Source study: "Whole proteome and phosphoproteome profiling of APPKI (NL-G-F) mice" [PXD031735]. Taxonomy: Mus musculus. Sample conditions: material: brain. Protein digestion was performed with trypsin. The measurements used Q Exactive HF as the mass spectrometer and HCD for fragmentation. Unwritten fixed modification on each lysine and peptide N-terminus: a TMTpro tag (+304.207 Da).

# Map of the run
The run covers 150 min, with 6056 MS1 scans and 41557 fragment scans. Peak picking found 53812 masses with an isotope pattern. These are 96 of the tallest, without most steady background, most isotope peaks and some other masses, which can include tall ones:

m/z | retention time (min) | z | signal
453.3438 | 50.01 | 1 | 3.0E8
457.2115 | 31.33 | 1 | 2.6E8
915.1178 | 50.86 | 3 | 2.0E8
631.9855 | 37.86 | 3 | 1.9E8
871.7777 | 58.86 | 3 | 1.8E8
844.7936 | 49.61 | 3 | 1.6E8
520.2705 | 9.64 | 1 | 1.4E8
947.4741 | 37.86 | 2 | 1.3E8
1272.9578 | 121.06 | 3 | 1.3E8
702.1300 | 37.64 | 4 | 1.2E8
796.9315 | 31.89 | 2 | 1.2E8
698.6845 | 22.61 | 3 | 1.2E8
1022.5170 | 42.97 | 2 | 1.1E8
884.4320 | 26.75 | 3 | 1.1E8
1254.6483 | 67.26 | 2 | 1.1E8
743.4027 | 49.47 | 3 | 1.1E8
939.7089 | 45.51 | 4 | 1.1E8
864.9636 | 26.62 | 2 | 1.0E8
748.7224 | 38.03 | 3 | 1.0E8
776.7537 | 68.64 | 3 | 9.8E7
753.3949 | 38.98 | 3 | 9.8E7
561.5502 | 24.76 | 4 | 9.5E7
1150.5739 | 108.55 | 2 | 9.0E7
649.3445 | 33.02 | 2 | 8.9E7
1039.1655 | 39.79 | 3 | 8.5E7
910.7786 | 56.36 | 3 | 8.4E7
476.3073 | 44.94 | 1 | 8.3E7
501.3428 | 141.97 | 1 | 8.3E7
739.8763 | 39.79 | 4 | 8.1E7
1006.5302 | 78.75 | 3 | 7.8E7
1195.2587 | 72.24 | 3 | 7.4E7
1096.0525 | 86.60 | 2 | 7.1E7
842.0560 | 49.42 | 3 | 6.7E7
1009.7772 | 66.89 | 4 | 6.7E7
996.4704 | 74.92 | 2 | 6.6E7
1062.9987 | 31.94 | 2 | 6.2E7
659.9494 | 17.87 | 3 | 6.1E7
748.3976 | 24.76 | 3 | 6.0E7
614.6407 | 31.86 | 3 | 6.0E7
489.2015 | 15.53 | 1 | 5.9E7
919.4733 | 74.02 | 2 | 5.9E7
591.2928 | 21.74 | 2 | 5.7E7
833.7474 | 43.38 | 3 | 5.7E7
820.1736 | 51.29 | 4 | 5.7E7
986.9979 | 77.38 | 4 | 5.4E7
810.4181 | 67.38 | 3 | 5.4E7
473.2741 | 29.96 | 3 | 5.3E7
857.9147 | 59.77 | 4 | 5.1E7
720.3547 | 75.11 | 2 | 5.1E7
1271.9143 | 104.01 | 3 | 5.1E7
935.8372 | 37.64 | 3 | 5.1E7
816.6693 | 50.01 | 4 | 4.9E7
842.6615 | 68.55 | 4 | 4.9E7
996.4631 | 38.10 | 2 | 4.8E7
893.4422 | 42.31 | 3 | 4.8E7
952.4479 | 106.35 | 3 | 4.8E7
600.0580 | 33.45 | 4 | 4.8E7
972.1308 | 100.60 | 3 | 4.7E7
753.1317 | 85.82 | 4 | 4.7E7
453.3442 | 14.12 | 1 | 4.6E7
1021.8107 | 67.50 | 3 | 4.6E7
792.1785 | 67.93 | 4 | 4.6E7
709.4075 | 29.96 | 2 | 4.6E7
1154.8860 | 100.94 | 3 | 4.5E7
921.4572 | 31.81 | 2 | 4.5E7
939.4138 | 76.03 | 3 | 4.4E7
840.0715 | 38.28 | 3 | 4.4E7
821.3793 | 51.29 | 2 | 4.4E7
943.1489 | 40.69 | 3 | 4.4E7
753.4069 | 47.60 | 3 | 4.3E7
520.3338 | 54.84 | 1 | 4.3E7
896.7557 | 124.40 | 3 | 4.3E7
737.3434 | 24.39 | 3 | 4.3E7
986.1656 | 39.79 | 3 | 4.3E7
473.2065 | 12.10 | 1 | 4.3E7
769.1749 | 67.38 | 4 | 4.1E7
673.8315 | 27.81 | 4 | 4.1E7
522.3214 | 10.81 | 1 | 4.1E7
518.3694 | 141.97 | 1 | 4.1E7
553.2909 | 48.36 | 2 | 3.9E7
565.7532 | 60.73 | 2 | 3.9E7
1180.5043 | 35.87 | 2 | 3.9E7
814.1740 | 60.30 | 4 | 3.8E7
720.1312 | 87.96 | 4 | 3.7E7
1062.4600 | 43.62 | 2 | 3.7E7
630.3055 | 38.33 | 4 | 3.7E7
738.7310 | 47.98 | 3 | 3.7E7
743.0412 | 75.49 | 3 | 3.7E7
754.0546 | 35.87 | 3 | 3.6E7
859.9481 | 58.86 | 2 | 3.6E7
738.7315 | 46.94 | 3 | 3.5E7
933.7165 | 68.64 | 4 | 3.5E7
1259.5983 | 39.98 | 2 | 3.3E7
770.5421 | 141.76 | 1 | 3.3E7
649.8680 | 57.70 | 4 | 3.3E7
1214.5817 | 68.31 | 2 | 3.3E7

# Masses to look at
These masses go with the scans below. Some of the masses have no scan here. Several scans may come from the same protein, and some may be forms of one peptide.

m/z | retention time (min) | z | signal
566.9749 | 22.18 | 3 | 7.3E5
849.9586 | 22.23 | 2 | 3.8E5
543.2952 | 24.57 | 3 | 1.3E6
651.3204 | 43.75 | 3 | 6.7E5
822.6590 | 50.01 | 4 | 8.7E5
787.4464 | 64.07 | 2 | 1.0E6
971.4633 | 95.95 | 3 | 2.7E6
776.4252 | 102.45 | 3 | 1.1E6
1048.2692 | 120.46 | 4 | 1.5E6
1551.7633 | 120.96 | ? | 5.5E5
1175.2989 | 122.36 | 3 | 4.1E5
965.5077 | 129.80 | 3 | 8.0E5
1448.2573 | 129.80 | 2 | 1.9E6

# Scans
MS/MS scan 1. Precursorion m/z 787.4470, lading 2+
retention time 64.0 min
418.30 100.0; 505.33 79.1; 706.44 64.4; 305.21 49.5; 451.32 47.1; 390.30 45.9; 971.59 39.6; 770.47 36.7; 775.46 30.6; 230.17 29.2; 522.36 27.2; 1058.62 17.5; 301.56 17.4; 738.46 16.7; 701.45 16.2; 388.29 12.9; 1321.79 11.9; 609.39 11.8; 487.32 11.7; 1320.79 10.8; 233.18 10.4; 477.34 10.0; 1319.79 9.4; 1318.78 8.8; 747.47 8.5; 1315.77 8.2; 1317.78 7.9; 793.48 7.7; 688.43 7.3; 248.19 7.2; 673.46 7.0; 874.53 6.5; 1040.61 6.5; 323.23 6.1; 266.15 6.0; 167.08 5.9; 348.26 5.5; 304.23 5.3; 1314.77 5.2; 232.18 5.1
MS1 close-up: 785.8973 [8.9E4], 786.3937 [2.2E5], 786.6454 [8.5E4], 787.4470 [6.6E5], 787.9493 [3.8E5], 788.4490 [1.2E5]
Putative IDs:
#1 LSPVS[Phospho]PSAK (firm, 99%)
What each peak is: 305.21 (cleaved tag); 390.30 (a1); 418.30 (b1); 451.32 (y1); 477.34 (a2); 487.32 (b2-H2O); 505.33 (b2); 522.36 (y2); 609.39 (y3); 673.46 (a4); 688.43 (y4-H2O); 701.45 (b4); 706.44 (y4); 738.46 (p-H3PO4^2); 770.47 (b5-H3PO4); 775.46 (y5-H3PO4); 874.53 (y6-H3PO4); 971.59 (y7-H3PO4); 1058.62 (y8-H3PO4)

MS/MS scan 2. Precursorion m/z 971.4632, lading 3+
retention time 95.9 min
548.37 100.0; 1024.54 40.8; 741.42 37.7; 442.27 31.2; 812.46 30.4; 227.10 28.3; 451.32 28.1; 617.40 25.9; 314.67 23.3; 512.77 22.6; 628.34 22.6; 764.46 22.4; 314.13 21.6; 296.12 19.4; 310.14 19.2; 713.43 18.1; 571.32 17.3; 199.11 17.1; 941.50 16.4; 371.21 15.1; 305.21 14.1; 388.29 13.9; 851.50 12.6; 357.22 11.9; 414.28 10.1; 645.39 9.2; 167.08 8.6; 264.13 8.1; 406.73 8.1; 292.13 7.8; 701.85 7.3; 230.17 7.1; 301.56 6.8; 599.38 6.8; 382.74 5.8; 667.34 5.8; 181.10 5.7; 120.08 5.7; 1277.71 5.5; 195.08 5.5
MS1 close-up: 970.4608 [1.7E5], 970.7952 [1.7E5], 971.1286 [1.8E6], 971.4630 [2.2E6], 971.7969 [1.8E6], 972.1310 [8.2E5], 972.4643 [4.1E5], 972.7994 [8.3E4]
Putative IDs:
#1 HEGLAET[Phospho]PETSPESLSFS[Phospho]PK at M+1 (good, 95%)
What each peak is: 120.08 (Imm-F); 199.11 (internal PE-CO); 227.10 (internal PE); 296.12 (internal SPE-H2O); 305.21 (cleaved tag); 314.13 (internal SPE); 314.67 (b3^2); 371.21 (b4^2); 382.74 (y4-H3PO4^2); 406.73 (b5^2); 414.28 (a1); 442.27 (b1); 451.32 (y1); 512.77 (b7-H3PO4^2); 548.37 (y2); 571.32 (b2); 617.40 (y3-H3PO4); 628.34 (b3); 713.43 (a4); 741.42 (b4); 764.46 (y4-H3PO4); 812.46 (b5); 851.50 (y5-H3PO4); 941.50 (b6); 1024.54 (b7-H3PO4); 1277.71 (y9-H3PO4)

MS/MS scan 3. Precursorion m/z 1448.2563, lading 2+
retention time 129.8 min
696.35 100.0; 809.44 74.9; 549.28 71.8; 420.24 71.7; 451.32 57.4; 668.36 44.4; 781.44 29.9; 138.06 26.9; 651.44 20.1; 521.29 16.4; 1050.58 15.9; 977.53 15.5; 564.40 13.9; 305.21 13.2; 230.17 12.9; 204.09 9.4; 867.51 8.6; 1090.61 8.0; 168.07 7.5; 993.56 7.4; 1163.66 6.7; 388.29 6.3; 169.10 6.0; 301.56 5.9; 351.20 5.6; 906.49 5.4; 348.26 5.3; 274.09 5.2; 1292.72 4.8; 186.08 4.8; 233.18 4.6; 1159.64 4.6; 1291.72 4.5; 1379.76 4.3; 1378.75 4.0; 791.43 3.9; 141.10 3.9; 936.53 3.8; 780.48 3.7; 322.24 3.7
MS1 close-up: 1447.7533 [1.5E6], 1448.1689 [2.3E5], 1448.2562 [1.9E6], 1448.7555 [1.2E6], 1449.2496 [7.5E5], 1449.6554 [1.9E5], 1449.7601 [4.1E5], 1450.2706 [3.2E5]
Putative IDs:
#1 DEFLPALSLQSGALGGS[Phospho]SESLK at M+1 (good, 95%)
What each peak is: 141.10 (internal PA-CO); 169.10 (internal PA); 305.21 (cleaved tag); 420.24 (b1); 451.32 (y1); 521.29 (a2); 549.28 (b2); 564.40 (y2); 651.44 (y3); 668.36 (a3); 696.35 (b3); 780.48 (y4); 781.44 (a4); 791.43 (b4-H2O); 809.44 (b4); 867.51 (y5); 906.49 (b5); 936.53 (y6-H3PO4); 977.53 (b6); 993.56 (y7-H3PO4); 1050.58 (y8-H3PO4); 1090.61 (b7); 1159.64 (b8-H2O); 1163.66 (y9-H3PO4); 1291.72 (y11-H3PO4); 1292.72 (y11-H3PO4 iso1); 1378.75 (y12-H3PO4); 1379.76 (y12-H3PO4 iso1)

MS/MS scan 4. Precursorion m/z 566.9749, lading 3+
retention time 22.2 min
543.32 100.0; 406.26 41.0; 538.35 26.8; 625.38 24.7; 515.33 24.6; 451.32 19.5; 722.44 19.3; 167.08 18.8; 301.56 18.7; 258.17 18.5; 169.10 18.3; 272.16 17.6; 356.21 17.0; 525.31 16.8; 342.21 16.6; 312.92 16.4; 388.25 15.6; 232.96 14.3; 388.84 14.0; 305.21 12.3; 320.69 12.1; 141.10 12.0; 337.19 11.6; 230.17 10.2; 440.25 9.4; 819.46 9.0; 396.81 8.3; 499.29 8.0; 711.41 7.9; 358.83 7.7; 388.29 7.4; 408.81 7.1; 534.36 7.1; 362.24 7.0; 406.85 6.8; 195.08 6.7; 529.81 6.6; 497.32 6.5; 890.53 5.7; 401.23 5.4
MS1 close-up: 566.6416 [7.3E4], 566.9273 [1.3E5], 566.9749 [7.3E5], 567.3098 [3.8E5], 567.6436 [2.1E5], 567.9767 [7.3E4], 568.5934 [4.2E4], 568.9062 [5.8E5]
Putative IDs:
#1 THPAVS[Phospho]PSSK (firm, 99%)
What each peak is: 141.10 (internal PA-CO); 169.10 (internal PA); 272.16 (b2^2); 305.21 (cleaved tag); 320.69 (b3^2); 356.21 (b4^2); 406.26 (b1); 440.25 (b6-H3PO4^2); 451.32 (y1); 515.33 (a2); 525.31 (b2-H2O); 529.81 (y8-H3PO4^2); 538.35 (y2); 543.32 (b2); 625.38 (y3); 711.41 (b4); 722.44 (y4); 890.53 (y6-H3PO4)

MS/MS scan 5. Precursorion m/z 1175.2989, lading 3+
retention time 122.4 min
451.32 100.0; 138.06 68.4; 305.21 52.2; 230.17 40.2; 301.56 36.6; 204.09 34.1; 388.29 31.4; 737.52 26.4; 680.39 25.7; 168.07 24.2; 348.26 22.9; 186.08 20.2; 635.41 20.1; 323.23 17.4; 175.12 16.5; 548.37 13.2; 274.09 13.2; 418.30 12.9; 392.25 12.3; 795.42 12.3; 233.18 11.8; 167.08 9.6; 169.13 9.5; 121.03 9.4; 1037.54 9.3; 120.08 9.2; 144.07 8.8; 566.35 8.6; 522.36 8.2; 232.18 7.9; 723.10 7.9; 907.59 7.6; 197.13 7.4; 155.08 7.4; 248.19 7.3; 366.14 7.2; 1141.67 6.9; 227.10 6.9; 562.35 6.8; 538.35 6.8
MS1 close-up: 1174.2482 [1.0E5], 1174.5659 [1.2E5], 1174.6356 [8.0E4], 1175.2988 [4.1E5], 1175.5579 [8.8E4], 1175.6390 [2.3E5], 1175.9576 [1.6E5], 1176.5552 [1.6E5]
Putative IDs:
#1 KTSTDFS[Phospho]EVIKQELEDNDK at M+1 (tentative, 60%)
#2 KTS[Phospho]TDFSEVIKQELEDNDK at M+1 (speculative, 20%)
#3 KTST[Phospho]DFSEVIKQELEDNDK at M+1 (speculative, 5%)
#4 KT[Phospho]STDFSEVIKQELEDNDK at M+1 (speculative, 5%)
What each peak is (first sequence): 120.08 (Imm-F); 305.21 (cleaved tag); 451.32 (y1); 566.35 (y2); 680.39 (y3); 737.52 (b1); 795.42 (y4); 907.59 (b3-H2O); 1037.54 (y6); 1141.67 (b5)

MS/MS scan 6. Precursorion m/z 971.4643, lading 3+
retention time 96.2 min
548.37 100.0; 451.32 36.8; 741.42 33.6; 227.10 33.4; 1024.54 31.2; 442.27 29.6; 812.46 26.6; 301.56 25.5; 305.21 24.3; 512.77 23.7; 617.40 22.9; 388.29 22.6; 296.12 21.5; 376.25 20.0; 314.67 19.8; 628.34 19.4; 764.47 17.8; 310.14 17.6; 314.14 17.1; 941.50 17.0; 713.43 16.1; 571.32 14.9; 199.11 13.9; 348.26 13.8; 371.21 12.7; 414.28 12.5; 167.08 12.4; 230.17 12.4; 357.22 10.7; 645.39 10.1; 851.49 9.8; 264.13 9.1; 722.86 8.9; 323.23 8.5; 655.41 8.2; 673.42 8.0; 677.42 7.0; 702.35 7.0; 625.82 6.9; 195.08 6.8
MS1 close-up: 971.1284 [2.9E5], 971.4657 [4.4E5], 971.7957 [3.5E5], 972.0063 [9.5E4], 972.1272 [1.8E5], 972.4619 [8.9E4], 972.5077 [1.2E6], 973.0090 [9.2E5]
Putative IDs:
#1 HEGLAET[Phospho]PETSPESLSFS[Phospho]PK at M+1 (good, 95%)
What each peak is: 199.11 (internal PE-CO); 227.10 (internal PE); 296.12 (internal SPE-H2O); 305.21 (cleaved tag); 314.14 (internal SPE); 314.67 (b3^2); 371.21 (b4^2); 414.28 (a1); 442.27 (b1); 451.32 (y1); 512.77 (b7-H3PO4^2); 548.37 (y2); 571.32 (b2); 617.40 (y3-H3PO4); 625.82 (b9-H3PO4^2); 628.34 (b3); 713.43 (a4); 722.86 (y10-H2O^2); 741.42 (b4); 764.47 (y4-H3PO4); 812.46 (b5); 851.49 (y5-H3PO4); 941.50 (b6); 1024.54 (b7-H3PO4)

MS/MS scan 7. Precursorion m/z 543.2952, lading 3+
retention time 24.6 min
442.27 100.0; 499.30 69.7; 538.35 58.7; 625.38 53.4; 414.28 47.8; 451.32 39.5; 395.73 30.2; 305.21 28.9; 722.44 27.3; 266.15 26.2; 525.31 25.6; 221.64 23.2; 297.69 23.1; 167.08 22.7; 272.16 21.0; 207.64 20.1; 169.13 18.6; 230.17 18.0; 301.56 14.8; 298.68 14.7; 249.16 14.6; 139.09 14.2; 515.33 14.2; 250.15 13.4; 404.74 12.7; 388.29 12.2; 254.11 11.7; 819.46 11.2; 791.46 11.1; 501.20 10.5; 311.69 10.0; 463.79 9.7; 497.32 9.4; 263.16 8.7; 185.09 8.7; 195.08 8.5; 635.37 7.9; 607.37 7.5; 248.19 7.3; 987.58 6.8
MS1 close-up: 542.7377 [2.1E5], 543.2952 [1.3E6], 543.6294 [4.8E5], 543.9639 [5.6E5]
Putative IDs:
#1 HT[Phospho]PVSPSSK (tentative, 60%)
#2 HTPVS[Phospho]PSSK (tentative, 40%)
What each peak is (first sequence): 167.08 (internal SP-H2O); 185.09 (internal SP); 221.64 (b1^2); 263.16 (b2-H3PO4^2); 305.21 (cleaved tag); 311.69 (b3-H3PO4^2); 404.74 (b5-H3PO4^2); 414.28 (a1); 442.27 (b1); 451.32 (y1); 525.31 (b2-H3PO4); 538.35 (y2); 607.37 (y3-H2O); 625.38 (y3); 722.44 (y4); 791.46 (y5-H2O); 987.58 (y7-H2O)

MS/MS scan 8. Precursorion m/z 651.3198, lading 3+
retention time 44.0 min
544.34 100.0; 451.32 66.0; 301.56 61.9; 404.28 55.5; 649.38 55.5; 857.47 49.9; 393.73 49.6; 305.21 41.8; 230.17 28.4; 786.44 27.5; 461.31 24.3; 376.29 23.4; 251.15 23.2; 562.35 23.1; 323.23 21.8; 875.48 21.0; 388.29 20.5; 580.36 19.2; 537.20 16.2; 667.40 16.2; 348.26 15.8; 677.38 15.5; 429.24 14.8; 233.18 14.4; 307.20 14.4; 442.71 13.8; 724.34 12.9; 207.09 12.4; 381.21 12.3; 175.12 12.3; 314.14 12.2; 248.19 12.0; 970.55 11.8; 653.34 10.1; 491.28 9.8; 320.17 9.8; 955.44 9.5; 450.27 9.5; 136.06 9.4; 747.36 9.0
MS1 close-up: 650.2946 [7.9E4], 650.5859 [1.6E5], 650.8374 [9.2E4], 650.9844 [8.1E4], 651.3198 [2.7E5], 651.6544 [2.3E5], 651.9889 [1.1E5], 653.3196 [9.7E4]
Putative IDs:
#1 VGT[Phospho]PTDIHS[Phospho]EK (good, 85%)
#2 VGTPT[Phospho]DIHS[Phospho]EK (speculative, 15%)
What each peak is (first sequence): 251.15 (internal IH); 305.21 (cleaved tag); 314.14 (internal PTD); 376.29 (a1); 393.73 (y4-H3PO4^2); 404.28 (b1); 442.71 (y4^2); 450.27 (y5-H3PO4^2); 451.32 (y1); 461.31 (b2); 544.34 (b3-H3PO4); 562.35 (y2-H2O); 580.36 (y2); 649.38 (y3-H3PO4); 747.36 (y3); 786.44 (y4-H3PO4); 857.47 (b6-H3PO4); 955.44 (b6); 970.55 (b7-H3PO4)

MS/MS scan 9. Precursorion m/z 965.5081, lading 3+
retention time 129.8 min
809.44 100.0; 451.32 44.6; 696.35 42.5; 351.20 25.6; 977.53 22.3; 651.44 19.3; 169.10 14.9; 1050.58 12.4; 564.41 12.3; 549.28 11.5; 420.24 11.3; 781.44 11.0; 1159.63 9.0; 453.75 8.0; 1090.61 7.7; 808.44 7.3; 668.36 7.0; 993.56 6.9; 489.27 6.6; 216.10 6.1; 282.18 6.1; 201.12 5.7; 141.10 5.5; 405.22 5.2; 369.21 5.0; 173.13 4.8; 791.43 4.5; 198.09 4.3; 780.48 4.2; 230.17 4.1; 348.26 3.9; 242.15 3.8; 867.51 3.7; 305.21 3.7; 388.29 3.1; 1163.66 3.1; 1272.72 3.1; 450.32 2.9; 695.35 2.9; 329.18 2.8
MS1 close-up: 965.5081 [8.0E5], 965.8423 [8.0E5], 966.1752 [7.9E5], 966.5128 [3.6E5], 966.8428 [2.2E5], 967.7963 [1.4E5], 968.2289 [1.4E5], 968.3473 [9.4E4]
Putative IDs:
#1 DEFLPALSLQSGALGGS[Phospho]SESLK (good, 90%)
What each peak is: 141.10 (internal PA-CO); 169.10 (internal PA); 173.13 (internal LS-CO); 198.09 (internal QS-H2O); 201.12 (internal LS); 216.10 (internal QS); 242.15 (internal LQ); 282.18 (internal LPA); 305.21 (cleaved tag); 329.18 (internal SLQ); 369.21 (internal PALS); 420.24 (b1); 451.32 (y1); 549.28 (b2); 564.41 (y2); 651.44 (y3); 668.36 (a3); 695.35 (y11^2); 696.35 (b3); 780.48 (y4); 781.44 (a4); 791.43 (b4-H2O); 809.44 (b4); 867.51 (y5); 977.53 (b6); 993.56 (y7-H3PO4); 1050.58 (y8-H3PO4); 1090.61 (b7); 1159.63 (b8-H2O); 1163.66 (y9-H3PO4); 1272.72 (b9-H2O)

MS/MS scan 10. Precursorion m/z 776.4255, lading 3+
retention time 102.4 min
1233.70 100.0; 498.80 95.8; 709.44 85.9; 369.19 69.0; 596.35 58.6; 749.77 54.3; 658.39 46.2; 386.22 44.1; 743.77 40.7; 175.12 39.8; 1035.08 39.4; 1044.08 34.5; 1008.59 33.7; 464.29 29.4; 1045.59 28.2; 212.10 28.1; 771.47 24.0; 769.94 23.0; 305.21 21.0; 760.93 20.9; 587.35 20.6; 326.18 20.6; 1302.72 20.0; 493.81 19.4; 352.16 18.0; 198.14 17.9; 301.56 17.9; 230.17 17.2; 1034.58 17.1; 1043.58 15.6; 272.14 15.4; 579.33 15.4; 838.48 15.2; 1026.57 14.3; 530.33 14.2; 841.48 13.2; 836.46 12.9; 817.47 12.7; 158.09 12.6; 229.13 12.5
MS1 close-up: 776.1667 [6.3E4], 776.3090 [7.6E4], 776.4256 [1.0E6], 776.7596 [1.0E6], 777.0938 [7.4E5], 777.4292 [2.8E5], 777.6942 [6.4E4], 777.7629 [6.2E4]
Putative IDs:
#1 PQGAIRS[Phospho]PQGLELPLPNR (firm, 99%)
What each peak is: 158.09 (y1-NH3); 175.12 (y1); 212.10 (internal PN); 272.14 (y2-NH3); 305.21 (cleaved tag); 369.19 (y3-NH3); 386.22 (y3); 464.29 (b6^2); 498.80 (b7-H3PO4^2); 530.33 (b2); 579.33 (y5-NH3); 587.35 (b3); 596.35 (y5); 658.39 (b4); 709.44 (y6); 743.77 (p-H3PO4^3); 760.93 (b12-H3PO4^2); 771.47 (b5); 817.47 (b13-H3PO4^2); 838.48 (y7); 1008.59 (y9); 1233.70 (y11); 1302.72 (y12-H3PO4)

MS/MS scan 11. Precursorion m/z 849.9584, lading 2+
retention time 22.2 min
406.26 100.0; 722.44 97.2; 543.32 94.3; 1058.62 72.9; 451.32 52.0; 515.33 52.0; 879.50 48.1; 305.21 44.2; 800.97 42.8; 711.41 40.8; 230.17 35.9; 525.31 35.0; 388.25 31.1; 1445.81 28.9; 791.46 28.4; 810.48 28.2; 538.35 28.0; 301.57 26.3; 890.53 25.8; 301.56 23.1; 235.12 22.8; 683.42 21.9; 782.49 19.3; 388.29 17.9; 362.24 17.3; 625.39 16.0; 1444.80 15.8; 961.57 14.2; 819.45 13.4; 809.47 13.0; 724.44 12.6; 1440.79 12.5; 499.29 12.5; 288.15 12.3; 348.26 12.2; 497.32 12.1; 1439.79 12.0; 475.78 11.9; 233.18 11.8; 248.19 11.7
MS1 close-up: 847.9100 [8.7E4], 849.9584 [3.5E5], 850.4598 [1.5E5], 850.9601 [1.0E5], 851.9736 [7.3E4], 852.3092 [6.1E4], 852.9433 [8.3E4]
The same neutral mass as scan 4, at another charge and at about the same time. Shared peaks include that scan's b1, b2, b4, y1, y2, y3 and y4.
Putative IDs:
#1 THPAVS[Phospho]PSSK (firm, 99%)
What each peak is: 235.12 (internal HP); 305.21 (cleaved tag); 406.26 (b1); 451.32 (y1); 515.33 (a2); 525.31 (b2-H2O); 538.35 (y2); 543.32 (b2); 625.39 (y3); 683.42 (a4); 711.41 (b4); 722.44 (y4); 782.49 (a5); 791.46 (y5-H3PO4); 800.97 (p-H3PO4^2); 810.48 (b5); 879.50 (b6-H3PO4); 890.53 (y6-H3PO4); 961.57 (y7-H3PO4); 1058.62 (y8-H3PO4)

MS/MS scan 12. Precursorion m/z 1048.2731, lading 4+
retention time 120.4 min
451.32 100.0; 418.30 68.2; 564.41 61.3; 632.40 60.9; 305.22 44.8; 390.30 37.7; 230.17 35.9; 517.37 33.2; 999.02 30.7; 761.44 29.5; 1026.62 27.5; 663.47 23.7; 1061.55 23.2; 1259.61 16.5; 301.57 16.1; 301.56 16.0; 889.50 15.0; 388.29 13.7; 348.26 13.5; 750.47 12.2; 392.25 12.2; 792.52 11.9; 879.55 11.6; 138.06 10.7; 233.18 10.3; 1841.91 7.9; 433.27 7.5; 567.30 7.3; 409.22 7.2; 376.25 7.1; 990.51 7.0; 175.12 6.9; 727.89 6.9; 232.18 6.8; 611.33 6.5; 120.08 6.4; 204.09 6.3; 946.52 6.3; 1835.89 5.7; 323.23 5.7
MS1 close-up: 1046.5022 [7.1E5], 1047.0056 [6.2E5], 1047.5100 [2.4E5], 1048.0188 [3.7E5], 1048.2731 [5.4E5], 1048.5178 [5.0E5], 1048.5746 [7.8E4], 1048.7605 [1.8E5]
Putative IDs:
#1 IVDEQGDM[Oxidation]DFQIS[Phospho]PDRKTS[Phospho]TDFSEVIK at M+1 (speculative, 30%)
#2 IVDEQGDM[Oxidation]DFQIS[Phospho]PDRKTST[Phospho]DFSEVIK at M+1 (speculative, 20%)
#3 IVDEQGDM[Oxidation]DFQIS[Phospho]PDRKT[Phospho]STDFSEVIK at M+1 (speculative, 20%)
#4 IVDEQGDM[Oxidation]DFQISPDRKTS[Phospho]T[Phospho]DFSEVIK at M+1 (speculative, 5%)
What each peak is (first sequence): 120.08 (Imm-F); 305.22 (cleaved tag); 390.30 (a1); 418.30 (b1); 451.32 (y1); 517.37 (b2); 564.41 (y2); 632.40 (b3); 663.47 (y3); 761.44 (b4); 792.52 (y4); 879.55 (y5); 889.50 (b5); 946.52 (b6); 1026.62 (y6); 1061.55 (b7); 1259.61 (b9-CH4SO)

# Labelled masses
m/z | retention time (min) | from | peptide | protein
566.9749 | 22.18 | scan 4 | THPAVS[Phospho]PSSK | Ank2
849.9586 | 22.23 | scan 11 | THPAVS[Phospho]PSSK | Ank2
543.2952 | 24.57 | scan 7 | HT[Phospho]PVSPSSK (site uncertain) | Ank2
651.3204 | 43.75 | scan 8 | VGT[Phospho]PTDIHS[Phospho]EK (site uncertain) | Ank2
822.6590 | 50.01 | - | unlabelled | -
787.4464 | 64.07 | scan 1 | LSPVS[Phospho]PSAK | Ank2
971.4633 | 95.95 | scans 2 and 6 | HEGLAET[Phospho]PETSPESLSFS[Phospho]PK at M+1 | Ank2
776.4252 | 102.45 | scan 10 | PQGAIRS[Phospho]PQGLELPLPNR | Ank2
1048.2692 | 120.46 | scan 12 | IVDEQGDM[Oxidation]DFQIS[Phospho]PDRKTS[Phospho]TDFSEVIK at M+1 (only a guess) | Ank2, if the peptide is right
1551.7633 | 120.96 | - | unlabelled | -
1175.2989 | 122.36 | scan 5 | KTSTDFS[Phospho]EVIKQELEDNDK at M+1 (site uncertain) | Ank2
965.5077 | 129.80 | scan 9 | DEFLPALSLQSGALGGS[Phospho]SESLK | Ank2
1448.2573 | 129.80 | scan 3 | DEFLPALSLQSGALGGS[Phospho]SESLK at M+1 | Ank2

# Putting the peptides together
- Scans 1, 2, 3, 4, 5, 6, 7, 8, 9, 10 and 11: 8 peptides of Ankyrin-2 (Ank2, Q8C8R3). These scans cover residues 1772-1781, 1803-1811, 1815-1823, 2094-2112, 2148-2169, 2196-2215, 2230-2240 and 2358-2375 of its 3898 residues. Scan 12 may belong here too.